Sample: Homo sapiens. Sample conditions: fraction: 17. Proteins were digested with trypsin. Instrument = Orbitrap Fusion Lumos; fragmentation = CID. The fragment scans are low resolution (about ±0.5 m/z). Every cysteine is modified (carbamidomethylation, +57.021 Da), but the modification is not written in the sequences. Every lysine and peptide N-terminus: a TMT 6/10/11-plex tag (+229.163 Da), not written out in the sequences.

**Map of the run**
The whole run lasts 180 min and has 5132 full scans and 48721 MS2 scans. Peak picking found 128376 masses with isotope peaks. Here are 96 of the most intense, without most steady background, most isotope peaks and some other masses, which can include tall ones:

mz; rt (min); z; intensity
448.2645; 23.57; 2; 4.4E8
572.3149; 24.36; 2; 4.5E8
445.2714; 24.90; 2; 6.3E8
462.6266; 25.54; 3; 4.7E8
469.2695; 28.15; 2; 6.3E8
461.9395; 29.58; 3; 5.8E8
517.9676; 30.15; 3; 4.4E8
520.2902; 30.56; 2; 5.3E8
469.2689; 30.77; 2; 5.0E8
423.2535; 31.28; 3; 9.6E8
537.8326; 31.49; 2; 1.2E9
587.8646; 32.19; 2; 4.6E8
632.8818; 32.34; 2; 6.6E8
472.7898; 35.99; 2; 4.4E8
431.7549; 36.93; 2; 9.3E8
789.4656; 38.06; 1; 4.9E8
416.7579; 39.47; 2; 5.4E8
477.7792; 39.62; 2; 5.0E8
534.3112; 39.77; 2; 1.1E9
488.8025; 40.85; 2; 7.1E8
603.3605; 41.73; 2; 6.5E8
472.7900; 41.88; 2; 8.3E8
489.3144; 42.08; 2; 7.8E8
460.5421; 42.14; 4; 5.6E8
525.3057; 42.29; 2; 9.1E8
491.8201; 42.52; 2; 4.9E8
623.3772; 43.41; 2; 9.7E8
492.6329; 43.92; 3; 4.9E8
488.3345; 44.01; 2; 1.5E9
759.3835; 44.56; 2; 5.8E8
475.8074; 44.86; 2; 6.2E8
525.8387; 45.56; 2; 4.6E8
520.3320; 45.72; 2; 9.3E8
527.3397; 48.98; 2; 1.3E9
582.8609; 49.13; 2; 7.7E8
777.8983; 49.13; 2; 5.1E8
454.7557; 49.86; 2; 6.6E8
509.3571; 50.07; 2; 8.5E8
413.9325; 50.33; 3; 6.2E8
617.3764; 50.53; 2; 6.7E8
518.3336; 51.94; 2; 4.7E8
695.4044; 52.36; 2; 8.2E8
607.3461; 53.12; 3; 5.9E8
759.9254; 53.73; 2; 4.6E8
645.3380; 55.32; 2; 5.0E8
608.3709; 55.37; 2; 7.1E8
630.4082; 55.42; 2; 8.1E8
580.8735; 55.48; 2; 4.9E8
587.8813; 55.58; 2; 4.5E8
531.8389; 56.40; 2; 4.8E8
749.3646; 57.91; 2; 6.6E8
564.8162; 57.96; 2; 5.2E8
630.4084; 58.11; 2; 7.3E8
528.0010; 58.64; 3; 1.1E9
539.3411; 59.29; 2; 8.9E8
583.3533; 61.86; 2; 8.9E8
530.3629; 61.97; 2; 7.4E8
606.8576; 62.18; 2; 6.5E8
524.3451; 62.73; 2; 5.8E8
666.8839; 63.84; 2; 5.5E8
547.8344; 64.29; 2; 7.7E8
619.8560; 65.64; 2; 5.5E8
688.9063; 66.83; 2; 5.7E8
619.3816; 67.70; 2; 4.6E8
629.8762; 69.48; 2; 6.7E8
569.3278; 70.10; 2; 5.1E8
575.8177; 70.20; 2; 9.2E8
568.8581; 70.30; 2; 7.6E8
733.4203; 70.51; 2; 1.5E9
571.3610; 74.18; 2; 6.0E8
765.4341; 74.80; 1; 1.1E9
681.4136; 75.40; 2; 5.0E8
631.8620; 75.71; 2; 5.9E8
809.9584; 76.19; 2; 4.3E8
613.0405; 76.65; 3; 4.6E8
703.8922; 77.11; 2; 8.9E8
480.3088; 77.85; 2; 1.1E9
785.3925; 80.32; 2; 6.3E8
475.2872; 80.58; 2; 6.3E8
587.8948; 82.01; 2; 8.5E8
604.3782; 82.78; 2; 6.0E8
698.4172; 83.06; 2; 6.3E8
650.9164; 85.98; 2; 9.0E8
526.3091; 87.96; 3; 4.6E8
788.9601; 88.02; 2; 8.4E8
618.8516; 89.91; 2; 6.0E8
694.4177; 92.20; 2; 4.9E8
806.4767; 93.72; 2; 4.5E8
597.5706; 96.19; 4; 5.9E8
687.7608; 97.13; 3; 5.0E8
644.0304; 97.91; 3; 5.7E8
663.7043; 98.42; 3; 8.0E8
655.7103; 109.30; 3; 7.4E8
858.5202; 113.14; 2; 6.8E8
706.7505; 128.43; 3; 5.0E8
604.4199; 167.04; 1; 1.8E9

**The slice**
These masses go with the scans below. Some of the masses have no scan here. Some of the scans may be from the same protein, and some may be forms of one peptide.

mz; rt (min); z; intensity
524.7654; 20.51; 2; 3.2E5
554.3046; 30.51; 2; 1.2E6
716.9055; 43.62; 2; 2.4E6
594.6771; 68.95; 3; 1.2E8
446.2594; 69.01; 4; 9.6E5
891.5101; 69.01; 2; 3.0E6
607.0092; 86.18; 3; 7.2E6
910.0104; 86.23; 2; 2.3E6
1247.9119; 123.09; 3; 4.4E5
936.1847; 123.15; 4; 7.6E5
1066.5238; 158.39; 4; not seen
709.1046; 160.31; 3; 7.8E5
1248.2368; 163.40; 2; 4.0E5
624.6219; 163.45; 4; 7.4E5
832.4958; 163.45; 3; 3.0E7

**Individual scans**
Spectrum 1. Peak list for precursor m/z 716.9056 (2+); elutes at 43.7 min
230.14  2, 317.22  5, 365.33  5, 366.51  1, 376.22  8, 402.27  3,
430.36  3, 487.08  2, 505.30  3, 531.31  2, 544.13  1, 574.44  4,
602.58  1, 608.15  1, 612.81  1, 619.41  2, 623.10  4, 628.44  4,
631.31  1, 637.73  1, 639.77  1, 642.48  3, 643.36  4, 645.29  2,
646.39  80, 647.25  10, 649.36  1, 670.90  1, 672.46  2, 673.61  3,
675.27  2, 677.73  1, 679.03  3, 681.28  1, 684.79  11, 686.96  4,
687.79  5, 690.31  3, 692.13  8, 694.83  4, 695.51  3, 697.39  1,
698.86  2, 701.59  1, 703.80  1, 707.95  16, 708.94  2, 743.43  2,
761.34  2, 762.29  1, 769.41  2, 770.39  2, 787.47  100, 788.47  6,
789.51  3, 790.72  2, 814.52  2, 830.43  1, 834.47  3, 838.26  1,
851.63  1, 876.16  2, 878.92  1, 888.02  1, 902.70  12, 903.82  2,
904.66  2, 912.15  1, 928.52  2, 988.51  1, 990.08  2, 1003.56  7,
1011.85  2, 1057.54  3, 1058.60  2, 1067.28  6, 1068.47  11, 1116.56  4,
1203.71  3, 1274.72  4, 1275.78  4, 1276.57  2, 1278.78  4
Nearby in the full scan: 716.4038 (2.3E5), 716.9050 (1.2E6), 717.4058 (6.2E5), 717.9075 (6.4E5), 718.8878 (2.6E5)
Interpretation: SITDPANEK
Match confidence: 0.99
Lower-ranked matches: n/a
Protein: Rap1 GTPase-GDP dissociation stimulator 1 (RAP1GDS1, P52306)
Marked peaks: y1 (376.22) | y2 (505.30) | y3 (619.41) | y4 (690.31) | y5 (787.47) | y6 (902.70) | y7 (1003.56) | y8 (1116.56) | b1 (317.22) | b2 (430.36) | b3 (531.31) | b4 (646.39) | b5 (743.43) | b6 (814.52) | b7 (928.52) | b8 (1057.54) | y5-H2O (769.41) | y5-NH3 (770.39) | b4-H2O (628.44) | a2 (402.27) | precursor-H2O++ (707.95) | b4 iso1 (647.25) | y5 iso1 (788.47) | y6 iso1 (903.82) | b8 iso1 (1058.60)

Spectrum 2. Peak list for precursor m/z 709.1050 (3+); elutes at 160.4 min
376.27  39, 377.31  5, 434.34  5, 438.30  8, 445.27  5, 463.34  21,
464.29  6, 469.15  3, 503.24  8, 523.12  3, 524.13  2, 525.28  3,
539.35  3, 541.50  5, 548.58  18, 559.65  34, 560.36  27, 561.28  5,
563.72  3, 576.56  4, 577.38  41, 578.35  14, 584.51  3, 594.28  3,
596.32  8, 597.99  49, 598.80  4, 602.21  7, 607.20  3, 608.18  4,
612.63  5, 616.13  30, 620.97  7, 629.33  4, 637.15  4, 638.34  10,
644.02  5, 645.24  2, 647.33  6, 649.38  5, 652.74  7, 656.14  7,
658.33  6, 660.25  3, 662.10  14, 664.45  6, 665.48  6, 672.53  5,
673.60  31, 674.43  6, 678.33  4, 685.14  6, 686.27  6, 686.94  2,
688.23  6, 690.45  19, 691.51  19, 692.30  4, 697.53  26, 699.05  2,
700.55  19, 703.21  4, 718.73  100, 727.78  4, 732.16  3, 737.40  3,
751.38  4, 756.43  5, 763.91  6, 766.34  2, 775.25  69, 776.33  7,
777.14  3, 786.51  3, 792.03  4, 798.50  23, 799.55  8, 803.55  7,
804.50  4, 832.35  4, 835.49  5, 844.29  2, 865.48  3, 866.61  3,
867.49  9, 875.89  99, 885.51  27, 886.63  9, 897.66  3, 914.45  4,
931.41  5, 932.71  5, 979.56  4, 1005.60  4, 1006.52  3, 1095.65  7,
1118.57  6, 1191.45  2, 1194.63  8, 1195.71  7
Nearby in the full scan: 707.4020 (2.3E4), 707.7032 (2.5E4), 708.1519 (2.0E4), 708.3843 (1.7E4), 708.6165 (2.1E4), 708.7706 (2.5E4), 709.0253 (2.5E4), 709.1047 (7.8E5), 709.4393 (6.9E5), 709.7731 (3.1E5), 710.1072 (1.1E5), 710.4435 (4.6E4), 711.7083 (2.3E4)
Interpretation: VDAGLISPLVQLLNSK
Match confidence: 0.99
Lower-ranked matches: n/a
Protein: Rap1 GTPase-GDP dissociation stimulator 1 (RAP1GDS1, P52306)
Marked peaks: y1 (376.27) | y2 (463.34) | y3 (577.38) | y4 (690.45) | y5 (803.55) | y10++ (664.45) | b6 (798.50) | b7 (885.51) | b9 (1095.65) | b9++ (548.58) | b10++ (597.99) | b11++ (662.10) | b12++ (718.73) | b13++ (775.25) | b15++ (875.89) | y2-H2O (445.27) | y3-NH3 (560.36) | b7-H2O (867.49) | y1 iso1 (377.31) | y2 iso1 (464.29) | y3-NH3 iso1 (561.28) | y3 iso1 (578.35) | b6 iso1 (799.55) | y5 iso1 (804.50) | b7 iso1 (886.63)

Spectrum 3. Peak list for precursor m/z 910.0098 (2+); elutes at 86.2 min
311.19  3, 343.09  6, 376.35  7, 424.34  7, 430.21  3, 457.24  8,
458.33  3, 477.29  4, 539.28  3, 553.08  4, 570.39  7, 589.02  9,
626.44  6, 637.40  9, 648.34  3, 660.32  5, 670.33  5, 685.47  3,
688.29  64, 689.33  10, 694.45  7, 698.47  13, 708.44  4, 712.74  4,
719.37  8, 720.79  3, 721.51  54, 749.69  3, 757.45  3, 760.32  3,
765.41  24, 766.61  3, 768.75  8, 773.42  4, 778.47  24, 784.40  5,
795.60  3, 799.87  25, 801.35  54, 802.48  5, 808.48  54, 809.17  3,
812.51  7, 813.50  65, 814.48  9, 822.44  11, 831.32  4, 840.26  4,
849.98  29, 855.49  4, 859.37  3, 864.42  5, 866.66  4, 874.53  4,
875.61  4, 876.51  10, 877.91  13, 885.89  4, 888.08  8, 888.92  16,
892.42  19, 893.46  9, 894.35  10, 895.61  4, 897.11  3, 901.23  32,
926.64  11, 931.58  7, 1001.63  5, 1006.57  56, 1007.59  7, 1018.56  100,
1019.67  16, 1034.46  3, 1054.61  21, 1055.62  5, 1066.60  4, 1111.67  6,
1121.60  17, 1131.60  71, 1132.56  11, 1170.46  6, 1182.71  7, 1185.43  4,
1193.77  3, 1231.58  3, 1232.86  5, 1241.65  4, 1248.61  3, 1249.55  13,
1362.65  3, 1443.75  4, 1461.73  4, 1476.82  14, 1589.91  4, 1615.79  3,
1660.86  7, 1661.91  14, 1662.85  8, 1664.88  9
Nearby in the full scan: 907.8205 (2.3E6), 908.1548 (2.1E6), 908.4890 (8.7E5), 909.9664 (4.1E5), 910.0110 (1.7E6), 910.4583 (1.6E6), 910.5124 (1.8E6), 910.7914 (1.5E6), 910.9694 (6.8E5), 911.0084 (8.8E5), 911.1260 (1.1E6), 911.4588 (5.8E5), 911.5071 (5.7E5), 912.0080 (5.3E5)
Interpretation: INLQDLQGACTK
Match confidence: 0.99
Lower-ranked matches: n/a
Protein: 3-hydroxy-3-methylglutaryl-coenzyme A reductase (HMGCR, P04035)
Marked peaks: y1 (376.35) | y2 (477.29) | y3 (637.40) | y4 (708.44) | y5 (765.41) | y6 (893.46) | y7 (1006.57) | y8 (1121.60) | y9 (1249.55) | y10 (1362.65) | y11 (1476.82) | b2 (457.24) | b3 (570.39) | b4 (698.47) | b5 (813.50) | b6 (926.64) | b7 (1054.61) | b8 (1111.67) | b9 (1182.71) | b11 (1443.75) | y6-NH3 (876.51) | y9-H2O (1231.58) | b5-H2O (795.60) | precursor-H2O++ (901.23) | b2 iso1 (458.33) | y5 iso1 (766.61) | b5 iso1 (814.48) | y7 iso1 (1007.59) | b7 iso1 (1055.62)

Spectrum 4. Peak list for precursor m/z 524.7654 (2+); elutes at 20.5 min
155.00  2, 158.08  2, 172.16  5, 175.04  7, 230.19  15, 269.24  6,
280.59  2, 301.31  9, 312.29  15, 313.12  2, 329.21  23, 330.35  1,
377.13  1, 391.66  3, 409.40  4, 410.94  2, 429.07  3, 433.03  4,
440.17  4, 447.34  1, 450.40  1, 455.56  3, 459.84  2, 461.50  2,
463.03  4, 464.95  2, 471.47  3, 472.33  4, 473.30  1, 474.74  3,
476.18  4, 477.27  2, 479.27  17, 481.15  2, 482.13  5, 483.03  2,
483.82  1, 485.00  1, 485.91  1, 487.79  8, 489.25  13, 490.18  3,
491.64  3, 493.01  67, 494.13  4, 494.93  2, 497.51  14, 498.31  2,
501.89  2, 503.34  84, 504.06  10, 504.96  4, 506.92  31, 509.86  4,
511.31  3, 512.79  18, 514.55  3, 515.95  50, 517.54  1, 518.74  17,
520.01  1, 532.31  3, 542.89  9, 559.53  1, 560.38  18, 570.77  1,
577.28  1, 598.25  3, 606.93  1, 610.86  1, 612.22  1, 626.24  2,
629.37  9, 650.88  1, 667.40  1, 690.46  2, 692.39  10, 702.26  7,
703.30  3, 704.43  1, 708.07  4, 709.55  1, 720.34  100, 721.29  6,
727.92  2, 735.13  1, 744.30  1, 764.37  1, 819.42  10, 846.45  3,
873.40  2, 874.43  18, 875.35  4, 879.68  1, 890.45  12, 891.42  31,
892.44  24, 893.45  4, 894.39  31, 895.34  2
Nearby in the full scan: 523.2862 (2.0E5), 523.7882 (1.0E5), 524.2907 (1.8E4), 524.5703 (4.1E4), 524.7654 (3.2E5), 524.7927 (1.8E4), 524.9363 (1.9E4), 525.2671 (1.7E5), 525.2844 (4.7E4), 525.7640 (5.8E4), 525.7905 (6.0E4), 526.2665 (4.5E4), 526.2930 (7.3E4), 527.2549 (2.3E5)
Interpretation: VCACPGR
Match confidence: 0.85
Lower-ranked matches: other (0.15)
Protein: Cellular tumor antigen p53 (TP53, P04637)
Marked peaks: y1 (175.04) | y6 (720.34) | b6 (874.43) | a1 (301.31) | a3 (532.31) | a4 (692.39) | a6 (846.45) | y3 or b1 (329.21) | y4 or b2 (489.25) | b3 or y5 (560.38) | precursor-H2O++ (515.95) | y6 iso1 (721.29) | b6 iso1 (875.35)

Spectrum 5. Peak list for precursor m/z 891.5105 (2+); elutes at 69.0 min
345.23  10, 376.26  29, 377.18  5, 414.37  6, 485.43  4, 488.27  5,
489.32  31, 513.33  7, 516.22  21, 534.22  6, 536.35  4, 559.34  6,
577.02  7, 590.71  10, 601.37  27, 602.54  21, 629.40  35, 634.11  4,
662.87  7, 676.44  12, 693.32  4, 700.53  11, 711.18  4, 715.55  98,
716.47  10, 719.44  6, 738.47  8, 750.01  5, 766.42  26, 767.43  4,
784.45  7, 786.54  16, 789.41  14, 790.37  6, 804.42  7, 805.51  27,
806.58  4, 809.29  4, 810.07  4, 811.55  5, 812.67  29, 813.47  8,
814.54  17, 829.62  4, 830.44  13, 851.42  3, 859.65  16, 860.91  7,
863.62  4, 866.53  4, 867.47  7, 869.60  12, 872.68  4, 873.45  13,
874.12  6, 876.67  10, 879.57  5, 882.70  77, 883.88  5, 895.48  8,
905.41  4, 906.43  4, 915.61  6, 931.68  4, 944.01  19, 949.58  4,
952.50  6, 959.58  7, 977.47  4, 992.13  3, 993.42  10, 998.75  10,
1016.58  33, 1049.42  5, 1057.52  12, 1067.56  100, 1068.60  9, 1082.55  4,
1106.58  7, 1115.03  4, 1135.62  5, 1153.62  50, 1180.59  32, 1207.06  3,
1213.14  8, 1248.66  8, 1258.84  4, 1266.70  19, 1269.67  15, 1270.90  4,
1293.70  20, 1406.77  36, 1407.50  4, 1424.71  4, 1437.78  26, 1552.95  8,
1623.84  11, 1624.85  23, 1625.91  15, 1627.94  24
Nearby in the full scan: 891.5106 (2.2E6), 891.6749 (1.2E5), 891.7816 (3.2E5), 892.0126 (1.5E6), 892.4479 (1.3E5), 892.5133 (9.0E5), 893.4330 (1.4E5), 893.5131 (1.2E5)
Interpretation: DGNLHEGDIILK
Match confidence: 0.99
Lower-ranked matches: n/a
Protein: Tight junction protein 2 (TJP2, Q9UDY2)
Marked peaks: y1 (376.26) | y2 (489.32) | y4 (715.55) | y5 (830.44) | y7 (1016.58) | y8 (1153.62) | y9 (1266.70) | y11 (1437.78) | y11++ (719.44) | b1 (345.23) | b3 (516.22) | b4 (629.40) | b5 (766.42) | b6 (895.48) | b7 (952.50) | b8 (1067.56) | b9 (1180.59) | b10 (1293.70) | b11 (1406.77) | y6-H2O (869.60) | y8-H2O (1135.62) | b8-H2O (1049.42) | a3 (488.27) | a4 (601.37) | a5 (738.47) | a6 (867.47) | precursor-H2O++ (882.70) | y1 iso1 (377.18) | y4 iso1 (716.47) | b5 iso1 (767.43) | b8 iso1 (1068.60)

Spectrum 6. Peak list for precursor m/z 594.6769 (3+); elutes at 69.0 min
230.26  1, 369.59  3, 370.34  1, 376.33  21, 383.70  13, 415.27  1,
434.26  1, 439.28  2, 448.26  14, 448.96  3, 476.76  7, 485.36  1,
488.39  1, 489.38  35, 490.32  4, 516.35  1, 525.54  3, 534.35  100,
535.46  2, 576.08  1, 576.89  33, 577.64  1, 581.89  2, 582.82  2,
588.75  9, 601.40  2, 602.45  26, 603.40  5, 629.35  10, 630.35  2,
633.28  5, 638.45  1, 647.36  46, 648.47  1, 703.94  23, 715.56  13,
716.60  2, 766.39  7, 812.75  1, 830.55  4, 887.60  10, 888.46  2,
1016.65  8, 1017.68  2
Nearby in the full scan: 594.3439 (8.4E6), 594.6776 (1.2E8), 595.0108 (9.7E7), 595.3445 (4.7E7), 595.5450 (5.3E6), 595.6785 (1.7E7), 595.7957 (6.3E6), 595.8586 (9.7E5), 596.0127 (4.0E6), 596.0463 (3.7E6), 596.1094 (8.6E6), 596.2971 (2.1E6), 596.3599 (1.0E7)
The same neutral mass as scan 5, in a different charge state and at about the same time. Recurring here: that scan's b4, b5, y1, y2, y4, y5 and y7.
Interpretation: DGNLHEGDIILK
Match confidence: 0.99
Lower-ranked matches: n/a
Protein: Tight junction protein 2 (TJP2, Q9UDY2)
Marked peaks: y1 (376.33) | y2 (489.38) | y3 (602.45) | y4 (715.56) | y5 (830.55) | y6 (887.60) | y7 (1016.65) | y8++ (576.89) | b4 (629.35) | b5 (766.39) | b5++ (383.70) | b6++ (448.26) | b7++ (476.76) | b8++ (534.35) | b10++ (647.36) | b11++ (703.94) | b9-H2O++ (581.89) | a4 (601.40) | precursor-H2O+++ (588.75) | y2 iso1 (490.32) | y3 iso1 (603.40) | b4 iso1 (630.35) | y4 iso1 (716.60) | y6 iso1 (888.46) | y7 iso1 (1017.68)

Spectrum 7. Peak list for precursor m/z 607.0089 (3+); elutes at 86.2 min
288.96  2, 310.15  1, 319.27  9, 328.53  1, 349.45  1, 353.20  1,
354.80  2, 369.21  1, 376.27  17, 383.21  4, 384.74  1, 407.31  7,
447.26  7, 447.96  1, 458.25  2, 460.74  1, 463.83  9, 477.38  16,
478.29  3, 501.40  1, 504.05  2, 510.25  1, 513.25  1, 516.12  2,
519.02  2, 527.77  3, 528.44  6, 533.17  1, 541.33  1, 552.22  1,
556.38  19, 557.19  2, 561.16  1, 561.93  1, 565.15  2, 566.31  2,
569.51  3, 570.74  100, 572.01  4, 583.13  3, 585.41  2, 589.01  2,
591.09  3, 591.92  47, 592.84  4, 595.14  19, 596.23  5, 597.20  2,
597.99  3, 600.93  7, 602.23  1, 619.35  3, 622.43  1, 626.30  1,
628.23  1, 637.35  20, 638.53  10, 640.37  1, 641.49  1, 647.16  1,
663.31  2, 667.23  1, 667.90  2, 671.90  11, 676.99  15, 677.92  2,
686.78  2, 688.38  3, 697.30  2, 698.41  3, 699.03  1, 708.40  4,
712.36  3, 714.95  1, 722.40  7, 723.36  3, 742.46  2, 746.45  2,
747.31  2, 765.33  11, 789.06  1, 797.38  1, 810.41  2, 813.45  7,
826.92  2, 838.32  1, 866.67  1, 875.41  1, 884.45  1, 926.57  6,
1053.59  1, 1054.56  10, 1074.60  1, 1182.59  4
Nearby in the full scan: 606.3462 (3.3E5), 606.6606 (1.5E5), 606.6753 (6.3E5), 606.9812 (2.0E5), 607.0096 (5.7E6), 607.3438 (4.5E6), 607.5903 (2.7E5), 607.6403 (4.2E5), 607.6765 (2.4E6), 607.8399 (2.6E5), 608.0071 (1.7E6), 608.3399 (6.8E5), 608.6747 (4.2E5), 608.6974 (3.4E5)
The same neutral mass as scan 3, in a different charge state and at about the same time. Shared peaks include that scan's b6, b7, b9, y1, y2, y3, y4 and y5.
Interpretation: INLQDLQGACTK
Match confidence: 0.99
Lower-ranked matches: n/a
Protein: 3-hydroxy-3-methylglutaryl-coenzyme A reductase (HMGCR, P04035)
Marked peaks: y1 (376.27) | y2 (477.38) | y3 (637.35) | y3++ (319.27) | y4 (708.40) | y5 (765.33) | y5++ (383.21) | y6++ (447.26) | b4 (698.41) | b5 (813.45) | b6 (926.57) | b6++ (463.83) | b7 (1054.56) | b7++ (527.77) | b8++ (556.38) | b9 (1182.59) | b9++ (591.92) | b10++ (671.90) | b11++ (722.40) | y3-H2O (619.35) | y2 iso1 (478.29) | y3 iso1 (638.53)

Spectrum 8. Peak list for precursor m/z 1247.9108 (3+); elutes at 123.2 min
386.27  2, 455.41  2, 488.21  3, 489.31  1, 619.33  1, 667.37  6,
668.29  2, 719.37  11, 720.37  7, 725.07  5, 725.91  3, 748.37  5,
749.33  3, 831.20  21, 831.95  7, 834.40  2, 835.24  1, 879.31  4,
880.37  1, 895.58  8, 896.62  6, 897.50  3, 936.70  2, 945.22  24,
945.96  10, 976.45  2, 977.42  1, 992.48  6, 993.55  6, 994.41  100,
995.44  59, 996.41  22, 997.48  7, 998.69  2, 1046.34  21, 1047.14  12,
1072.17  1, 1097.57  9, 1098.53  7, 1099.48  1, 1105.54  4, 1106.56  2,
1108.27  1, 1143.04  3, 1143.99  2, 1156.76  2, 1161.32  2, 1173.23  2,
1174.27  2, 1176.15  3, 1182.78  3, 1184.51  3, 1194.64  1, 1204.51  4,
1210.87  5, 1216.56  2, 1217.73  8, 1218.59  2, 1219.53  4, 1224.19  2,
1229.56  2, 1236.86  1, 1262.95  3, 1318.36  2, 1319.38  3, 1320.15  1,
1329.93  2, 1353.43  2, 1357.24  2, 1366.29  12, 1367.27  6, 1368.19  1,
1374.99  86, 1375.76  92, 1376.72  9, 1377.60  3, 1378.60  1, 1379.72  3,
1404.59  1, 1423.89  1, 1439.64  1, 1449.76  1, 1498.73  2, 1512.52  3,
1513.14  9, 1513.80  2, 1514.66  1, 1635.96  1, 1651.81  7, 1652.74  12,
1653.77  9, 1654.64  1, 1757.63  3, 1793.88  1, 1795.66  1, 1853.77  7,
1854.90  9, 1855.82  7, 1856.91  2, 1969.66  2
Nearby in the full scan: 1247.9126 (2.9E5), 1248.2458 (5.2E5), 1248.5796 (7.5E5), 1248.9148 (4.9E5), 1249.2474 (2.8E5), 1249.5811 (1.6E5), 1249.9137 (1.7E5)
Interpretation: EEMEMDPKPDLDSDSWCLLGTDSCRPSL
Match confidence: 0.99
Lower-ranked matches: n/a
Protein: Serine/threonine-protein kinase Nek9 (NEK9, Q8TD19)
Marked peaks: y6 (719.37) | y9 (992.48) | y10 (1105.54) | y14 (1651.81) | y16 (1853.77) | y22++ (1374.99) | b2 (488.21) | b4 (748.37) | b5 (879.31) | b6 (994.41) | b8++ (725.07) | b10++ (831.20) | b12++ (945.22) | b14++ (1046.34) | b16++ (1182.78) | b18++ (1319.38) | b19++ (1375.76) | b22++ (1512.52) | y4-NH3 (455.41) | b4 iso1 (749.33) | b5 iso1 (880.37) | b6 iso1 (995.44) | y10 iso1 (1106.56) | y16 iso1 (1854.90)

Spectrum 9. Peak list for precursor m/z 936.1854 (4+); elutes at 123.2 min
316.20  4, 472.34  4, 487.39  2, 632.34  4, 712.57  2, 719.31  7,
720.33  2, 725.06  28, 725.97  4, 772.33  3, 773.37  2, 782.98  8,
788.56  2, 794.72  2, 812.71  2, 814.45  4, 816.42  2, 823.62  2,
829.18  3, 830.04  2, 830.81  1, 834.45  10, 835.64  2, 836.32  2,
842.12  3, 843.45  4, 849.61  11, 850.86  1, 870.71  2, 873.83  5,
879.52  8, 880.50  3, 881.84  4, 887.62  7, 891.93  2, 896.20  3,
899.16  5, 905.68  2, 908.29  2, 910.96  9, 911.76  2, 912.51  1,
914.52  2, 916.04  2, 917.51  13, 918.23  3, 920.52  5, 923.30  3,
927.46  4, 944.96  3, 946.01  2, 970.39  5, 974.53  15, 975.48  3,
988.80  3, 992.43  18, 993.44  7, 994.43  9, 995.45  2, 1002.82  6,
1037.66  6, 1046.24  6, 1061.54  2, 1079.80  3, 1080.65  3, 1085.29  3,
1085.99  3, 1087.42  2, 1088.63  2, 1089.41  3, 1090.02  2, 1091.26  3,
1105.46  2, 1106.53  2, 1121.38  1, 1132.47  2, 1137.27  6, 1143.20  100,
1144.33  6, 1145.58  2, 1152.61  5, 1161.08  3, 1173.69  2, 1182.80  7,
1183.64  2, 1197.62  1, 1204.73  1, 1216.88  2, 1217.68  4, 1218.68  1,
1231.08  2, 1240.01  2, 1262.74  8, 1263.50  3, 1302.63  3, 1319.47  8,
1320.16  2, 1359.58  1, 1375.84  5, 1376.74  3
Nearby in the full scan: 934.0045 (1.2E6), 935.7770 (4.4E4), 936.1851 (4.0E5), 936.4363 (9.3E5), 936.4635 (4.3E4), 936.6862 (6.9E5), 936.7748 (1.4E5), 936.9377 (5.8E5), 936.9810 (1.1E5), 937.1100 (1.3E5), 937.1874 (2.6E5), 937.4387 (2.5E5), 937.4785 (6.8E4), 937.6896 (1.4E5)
The same neutral mass as scan 8, at another charge and at about the same time. Shared peaks include that scan's b5, b6, b8++, b12++, b19++, y6, y9 and y10.
Interpretation: EEMEMDPKPDLDSDSWCLLGTDSCRPSL
Match confidence: 0.99
Lower-ranked matches: n/a
Protein: Serine/threonine-protein kinase Nek9 (NEK9, Q8TD19)
Marked peaks: y3 (316.20) | y4 (472.34) | y5 (632.34) | y6 (719.31) | y7 (834.45) | y9 (992.43) | y10 (1105.46) | y16++ (927.46) | b5 (879.52) | b6 (994.43) | b8++ (725.06) | b12++ (944.96) | b17++ (1262.74) | b19++ (1375.84) | b25+++ (1143.20) | y8-H2O (917.51) | y9-H2O (974.53) | y22-H2O+++ (910.96) | y7 iso1 (835.64) | b5 iso1 (880.50) | y9 iso1 (993.44) | b6 iso1 (995.45) | y10 iso1 (1106.53)

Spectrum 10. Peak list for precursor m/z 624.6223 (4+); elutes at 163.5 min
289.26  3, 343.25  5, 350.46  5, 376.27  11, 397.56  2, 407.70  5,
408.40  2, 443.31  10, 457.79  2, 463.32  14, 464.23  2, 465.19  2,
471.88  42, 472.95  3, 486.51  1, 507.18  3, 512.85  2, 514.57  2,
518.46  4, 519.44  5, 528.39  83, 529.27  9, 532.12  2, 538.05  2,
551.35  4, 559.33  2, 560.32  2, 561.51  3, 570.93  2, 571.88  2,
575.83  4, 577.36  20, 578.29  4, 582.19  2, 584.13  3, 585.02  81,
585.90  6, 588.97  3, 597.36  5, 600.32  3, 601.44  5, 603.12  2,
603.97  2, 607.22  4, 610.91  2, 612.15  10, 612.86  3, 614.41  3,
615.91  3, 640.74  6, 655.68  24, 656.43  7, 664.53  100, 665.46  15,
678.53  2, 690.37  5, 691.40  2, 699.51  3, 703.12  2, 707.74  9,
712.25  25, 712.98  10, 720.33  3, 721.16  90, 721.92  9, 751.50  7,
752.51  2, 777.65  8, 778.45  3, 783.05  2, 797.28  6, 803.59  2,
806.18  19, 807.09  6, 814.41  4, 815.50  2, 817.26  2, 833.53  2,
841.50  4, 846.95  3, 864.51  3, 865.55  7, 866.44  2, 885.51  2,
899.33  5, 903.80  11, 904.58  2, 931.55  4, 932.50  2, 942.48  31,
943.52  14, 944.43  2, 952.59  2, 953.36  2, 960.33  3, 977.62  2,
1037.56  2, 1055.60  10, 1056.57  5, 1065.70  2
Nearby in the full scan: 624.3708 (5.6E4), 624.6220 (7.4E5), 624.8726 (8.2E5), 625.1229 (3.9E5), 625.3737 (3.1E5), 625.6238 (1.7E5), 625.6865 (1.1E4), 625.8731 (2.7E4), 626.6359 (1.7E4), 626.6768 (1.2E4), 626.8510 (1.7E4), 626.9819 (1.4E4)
Against scan 2, the neutral mass is about 370.17 Da heavier. Shared peaks include that scan's y1, y2, y3, y4, y5 and y10++. Moved by the same mass, divided by the ion's charge: scan 2's b12++ to 903.80 (b15++ here).
Interpretation: IPCVDAGLISPLVQLLNSK
Match confidence: 0.99
Lower-ranked matches: n/a
Protein: Rap1 GTPase-GDP dissociation stimulator 1 (RAP1GDS1, P52306)
Marked peaks: y1 (376.27) | y2 (463.32) | y3 (577.36) | y4 (690.37) | y5 (803.59) | y6 (931.55) | y10++ (664.53) | y11++ (721.16) | y12++ (777.65) | y13++ (806.18) | y14++ (841.50) | b1 (343.25) | b3 (600.32) | b4 (699.51) | b5 (814.41) | b6++ (443.31) | b7 (942.48) | b7++ (471.88) | b8 (1055.60) | b8++ (528.39) | b9++ (585.02) | b15++ (903.80) | y3-NH3 (560.32) | y9-H2O++ (612.15) | b8-H2O (1037.56) | y2 iso1 (464.23) | y3 iso1 (578.29) | y4 iso1 (691.40) | b5 iso1 (815.50) | y6 iso1 (932.50) | b7 iso1 (943.52) | b8 iso1 (1056.57)

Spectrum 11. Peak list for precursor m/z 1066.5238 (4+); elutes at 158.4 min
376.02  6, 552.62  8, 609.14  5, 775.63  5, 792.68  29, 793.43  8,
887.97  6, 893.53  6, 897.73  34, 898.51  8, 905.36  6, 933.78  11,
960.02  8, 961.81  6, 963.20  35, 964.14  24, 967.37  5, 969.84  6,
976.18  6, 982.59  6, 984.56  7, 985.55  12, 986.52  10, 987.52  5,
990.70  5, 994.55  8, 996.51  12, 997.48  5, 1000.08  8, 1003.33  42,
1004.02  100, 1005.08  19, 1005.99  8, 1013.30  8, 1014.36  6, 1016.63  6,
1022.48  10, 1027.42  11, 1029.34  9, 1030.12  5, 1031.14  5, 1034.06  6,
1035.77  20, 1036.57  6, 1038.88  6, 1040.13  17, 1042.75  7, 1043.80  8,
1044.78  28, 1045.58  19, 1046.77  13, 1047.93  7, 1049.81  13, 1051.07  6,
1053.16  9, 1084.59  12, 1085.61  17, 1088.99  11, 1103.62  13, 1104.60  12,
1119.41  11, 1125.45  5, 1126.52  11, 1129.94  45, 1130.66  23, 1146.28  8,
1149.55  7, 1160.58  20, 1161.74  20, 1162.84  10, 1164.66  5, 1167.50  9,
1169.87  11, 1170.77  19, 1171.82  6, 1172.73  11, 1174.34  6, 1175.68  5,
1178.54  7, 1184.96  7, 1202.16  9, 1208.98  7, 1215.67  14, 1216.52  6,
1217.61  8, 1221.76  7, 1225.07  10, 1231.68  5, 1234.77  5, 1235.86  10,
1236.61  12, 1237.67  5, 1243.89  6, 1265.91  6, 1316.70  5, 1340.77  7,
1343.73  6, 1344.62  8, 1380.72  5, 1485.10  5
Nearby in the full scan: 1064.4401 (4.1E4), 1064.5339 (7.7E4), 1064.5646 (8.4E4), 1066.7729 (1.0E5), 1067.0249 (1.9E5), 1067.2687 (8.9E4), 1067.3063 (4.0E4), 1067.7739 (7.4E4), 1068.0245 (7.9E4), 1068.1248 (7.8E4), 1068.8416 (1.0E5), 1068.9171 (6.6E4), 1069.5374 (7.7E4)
Interpretation: DYNYSLVMGACCENVIGYMPIPVGVAGPLCLDEK
Match confidence: 0.90
Lower-ranked matches: n/a
Protein: 3-hydroxy-3-methylglutaryl-coenzyme A reductase (HMGCR, P04035)
Marked peaks: y5 (893.53) | y7 (1103.62) | y8 (1160.58) | y9 (1231.68) | y13++ (792.68) | y15++ (897.73) | y16++ (963.20) | y17++ (1044.78) | y19++ (1129.94) | y21++ (1236.61) | b6 (985.55) | b7 (1084.59) | b8 (1215.67) | b10 (1343.73) | b15++ (1003.33) | b17++ (1088.99) | b19++ (1235.86) | b21++ (1340.77) | y7-H2O (1085.61) | y17-H2O++ (1035.77) | b8 iso1 (1216.52)

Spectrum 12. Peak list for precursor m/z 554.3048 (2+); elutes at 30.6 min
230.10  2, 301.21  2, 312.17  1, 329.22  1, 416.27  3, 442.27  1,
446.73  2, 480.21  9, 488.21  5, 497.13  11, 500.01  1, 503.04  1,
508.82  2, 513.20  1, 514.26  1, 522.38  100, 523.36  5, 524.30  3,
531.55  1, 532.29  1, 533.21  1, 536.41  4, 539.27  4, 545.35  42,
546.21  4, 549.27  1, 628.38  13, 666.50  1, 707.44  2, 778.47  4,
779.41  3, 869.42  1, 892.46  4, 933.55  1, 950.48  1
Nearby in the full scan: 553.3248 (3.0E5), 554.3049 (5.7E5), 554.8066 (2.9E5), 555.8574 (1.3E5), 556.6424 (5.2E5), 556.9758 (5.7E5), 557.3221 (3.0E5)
Interpretation: VLADGM[+15.9949]TR
Match confidence: 0.80
Lower-ranked matches: other (0.20)
Protein: 3-hydroxy-3-methylglutaryl-coenzyme A reductase (HMGCR, P04035), if the peptide is right
Marked peaks: y4 (480.21) | b4 (628.38) | precursor-H2O++ (545.35)

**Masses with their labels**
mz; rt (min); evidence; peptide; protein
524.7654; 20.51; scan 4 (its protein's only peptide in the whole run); VCACPGR; TP53 (rests on one peptide)
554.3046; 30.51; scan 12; VLADGM[+15.9949]TR (uncertain); HMGCR, if the peptide is right
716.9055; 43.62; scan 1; SITDPANEK; RAP1GDS1
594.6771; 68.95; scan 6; DGNLHEGDIILK; TJP2
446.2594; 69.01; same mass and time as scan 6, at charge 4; DGNLHEGDIILK; TJP2
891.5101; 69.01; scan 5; DGNLHEGDIILK; TJP2
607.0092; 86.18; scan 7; INLQDLQGACTK; HMGCR
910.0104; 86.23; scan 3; INLQDLQGACTK; HMGCR
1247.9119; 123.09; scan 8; EEMEMDPKPDLDSDSWCLLGTDSCRPSL; NEK9
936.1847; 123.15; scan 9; EEMEMDPKPDLDSDSWCLLGTDSCRPSL; NEK9
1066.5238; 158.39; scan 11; DYNYSLVMGACCENVIGYMPIPVGVAGPLCLDEK; HMGCR
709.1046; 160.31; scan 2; VDAGLISPLVQLLNSK; RAP1GDS1
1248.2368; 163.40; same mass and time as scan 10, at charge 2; IPCVDAGLISPLVQLLNSK; RAP1GDS1
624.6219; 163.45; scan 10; IPCVDAGLISPLVQLLNSK; RAP1GDS1
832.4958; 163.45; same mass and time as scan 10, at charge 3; IPCVDAGLISPLVQLLNSK; RAP1GDS1

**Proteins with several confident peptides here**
- Scans 1, 2 and 10: 3 peptides of Rap1 GTPase-GDP dissociation stimulator 1 (RAP1GDS1, P52306). These scans cover residues 83-101 and 145-153 of its 607 residues.
- Scans 3, 7 and 11: 2 peptides of 3-hydroxy-3-methylglutaryl-coenzyme A reductase (HMGCR, P04035). These scans cover residues 516-549 and 874-885 of its 888 residues. Scan 12 may belong here too.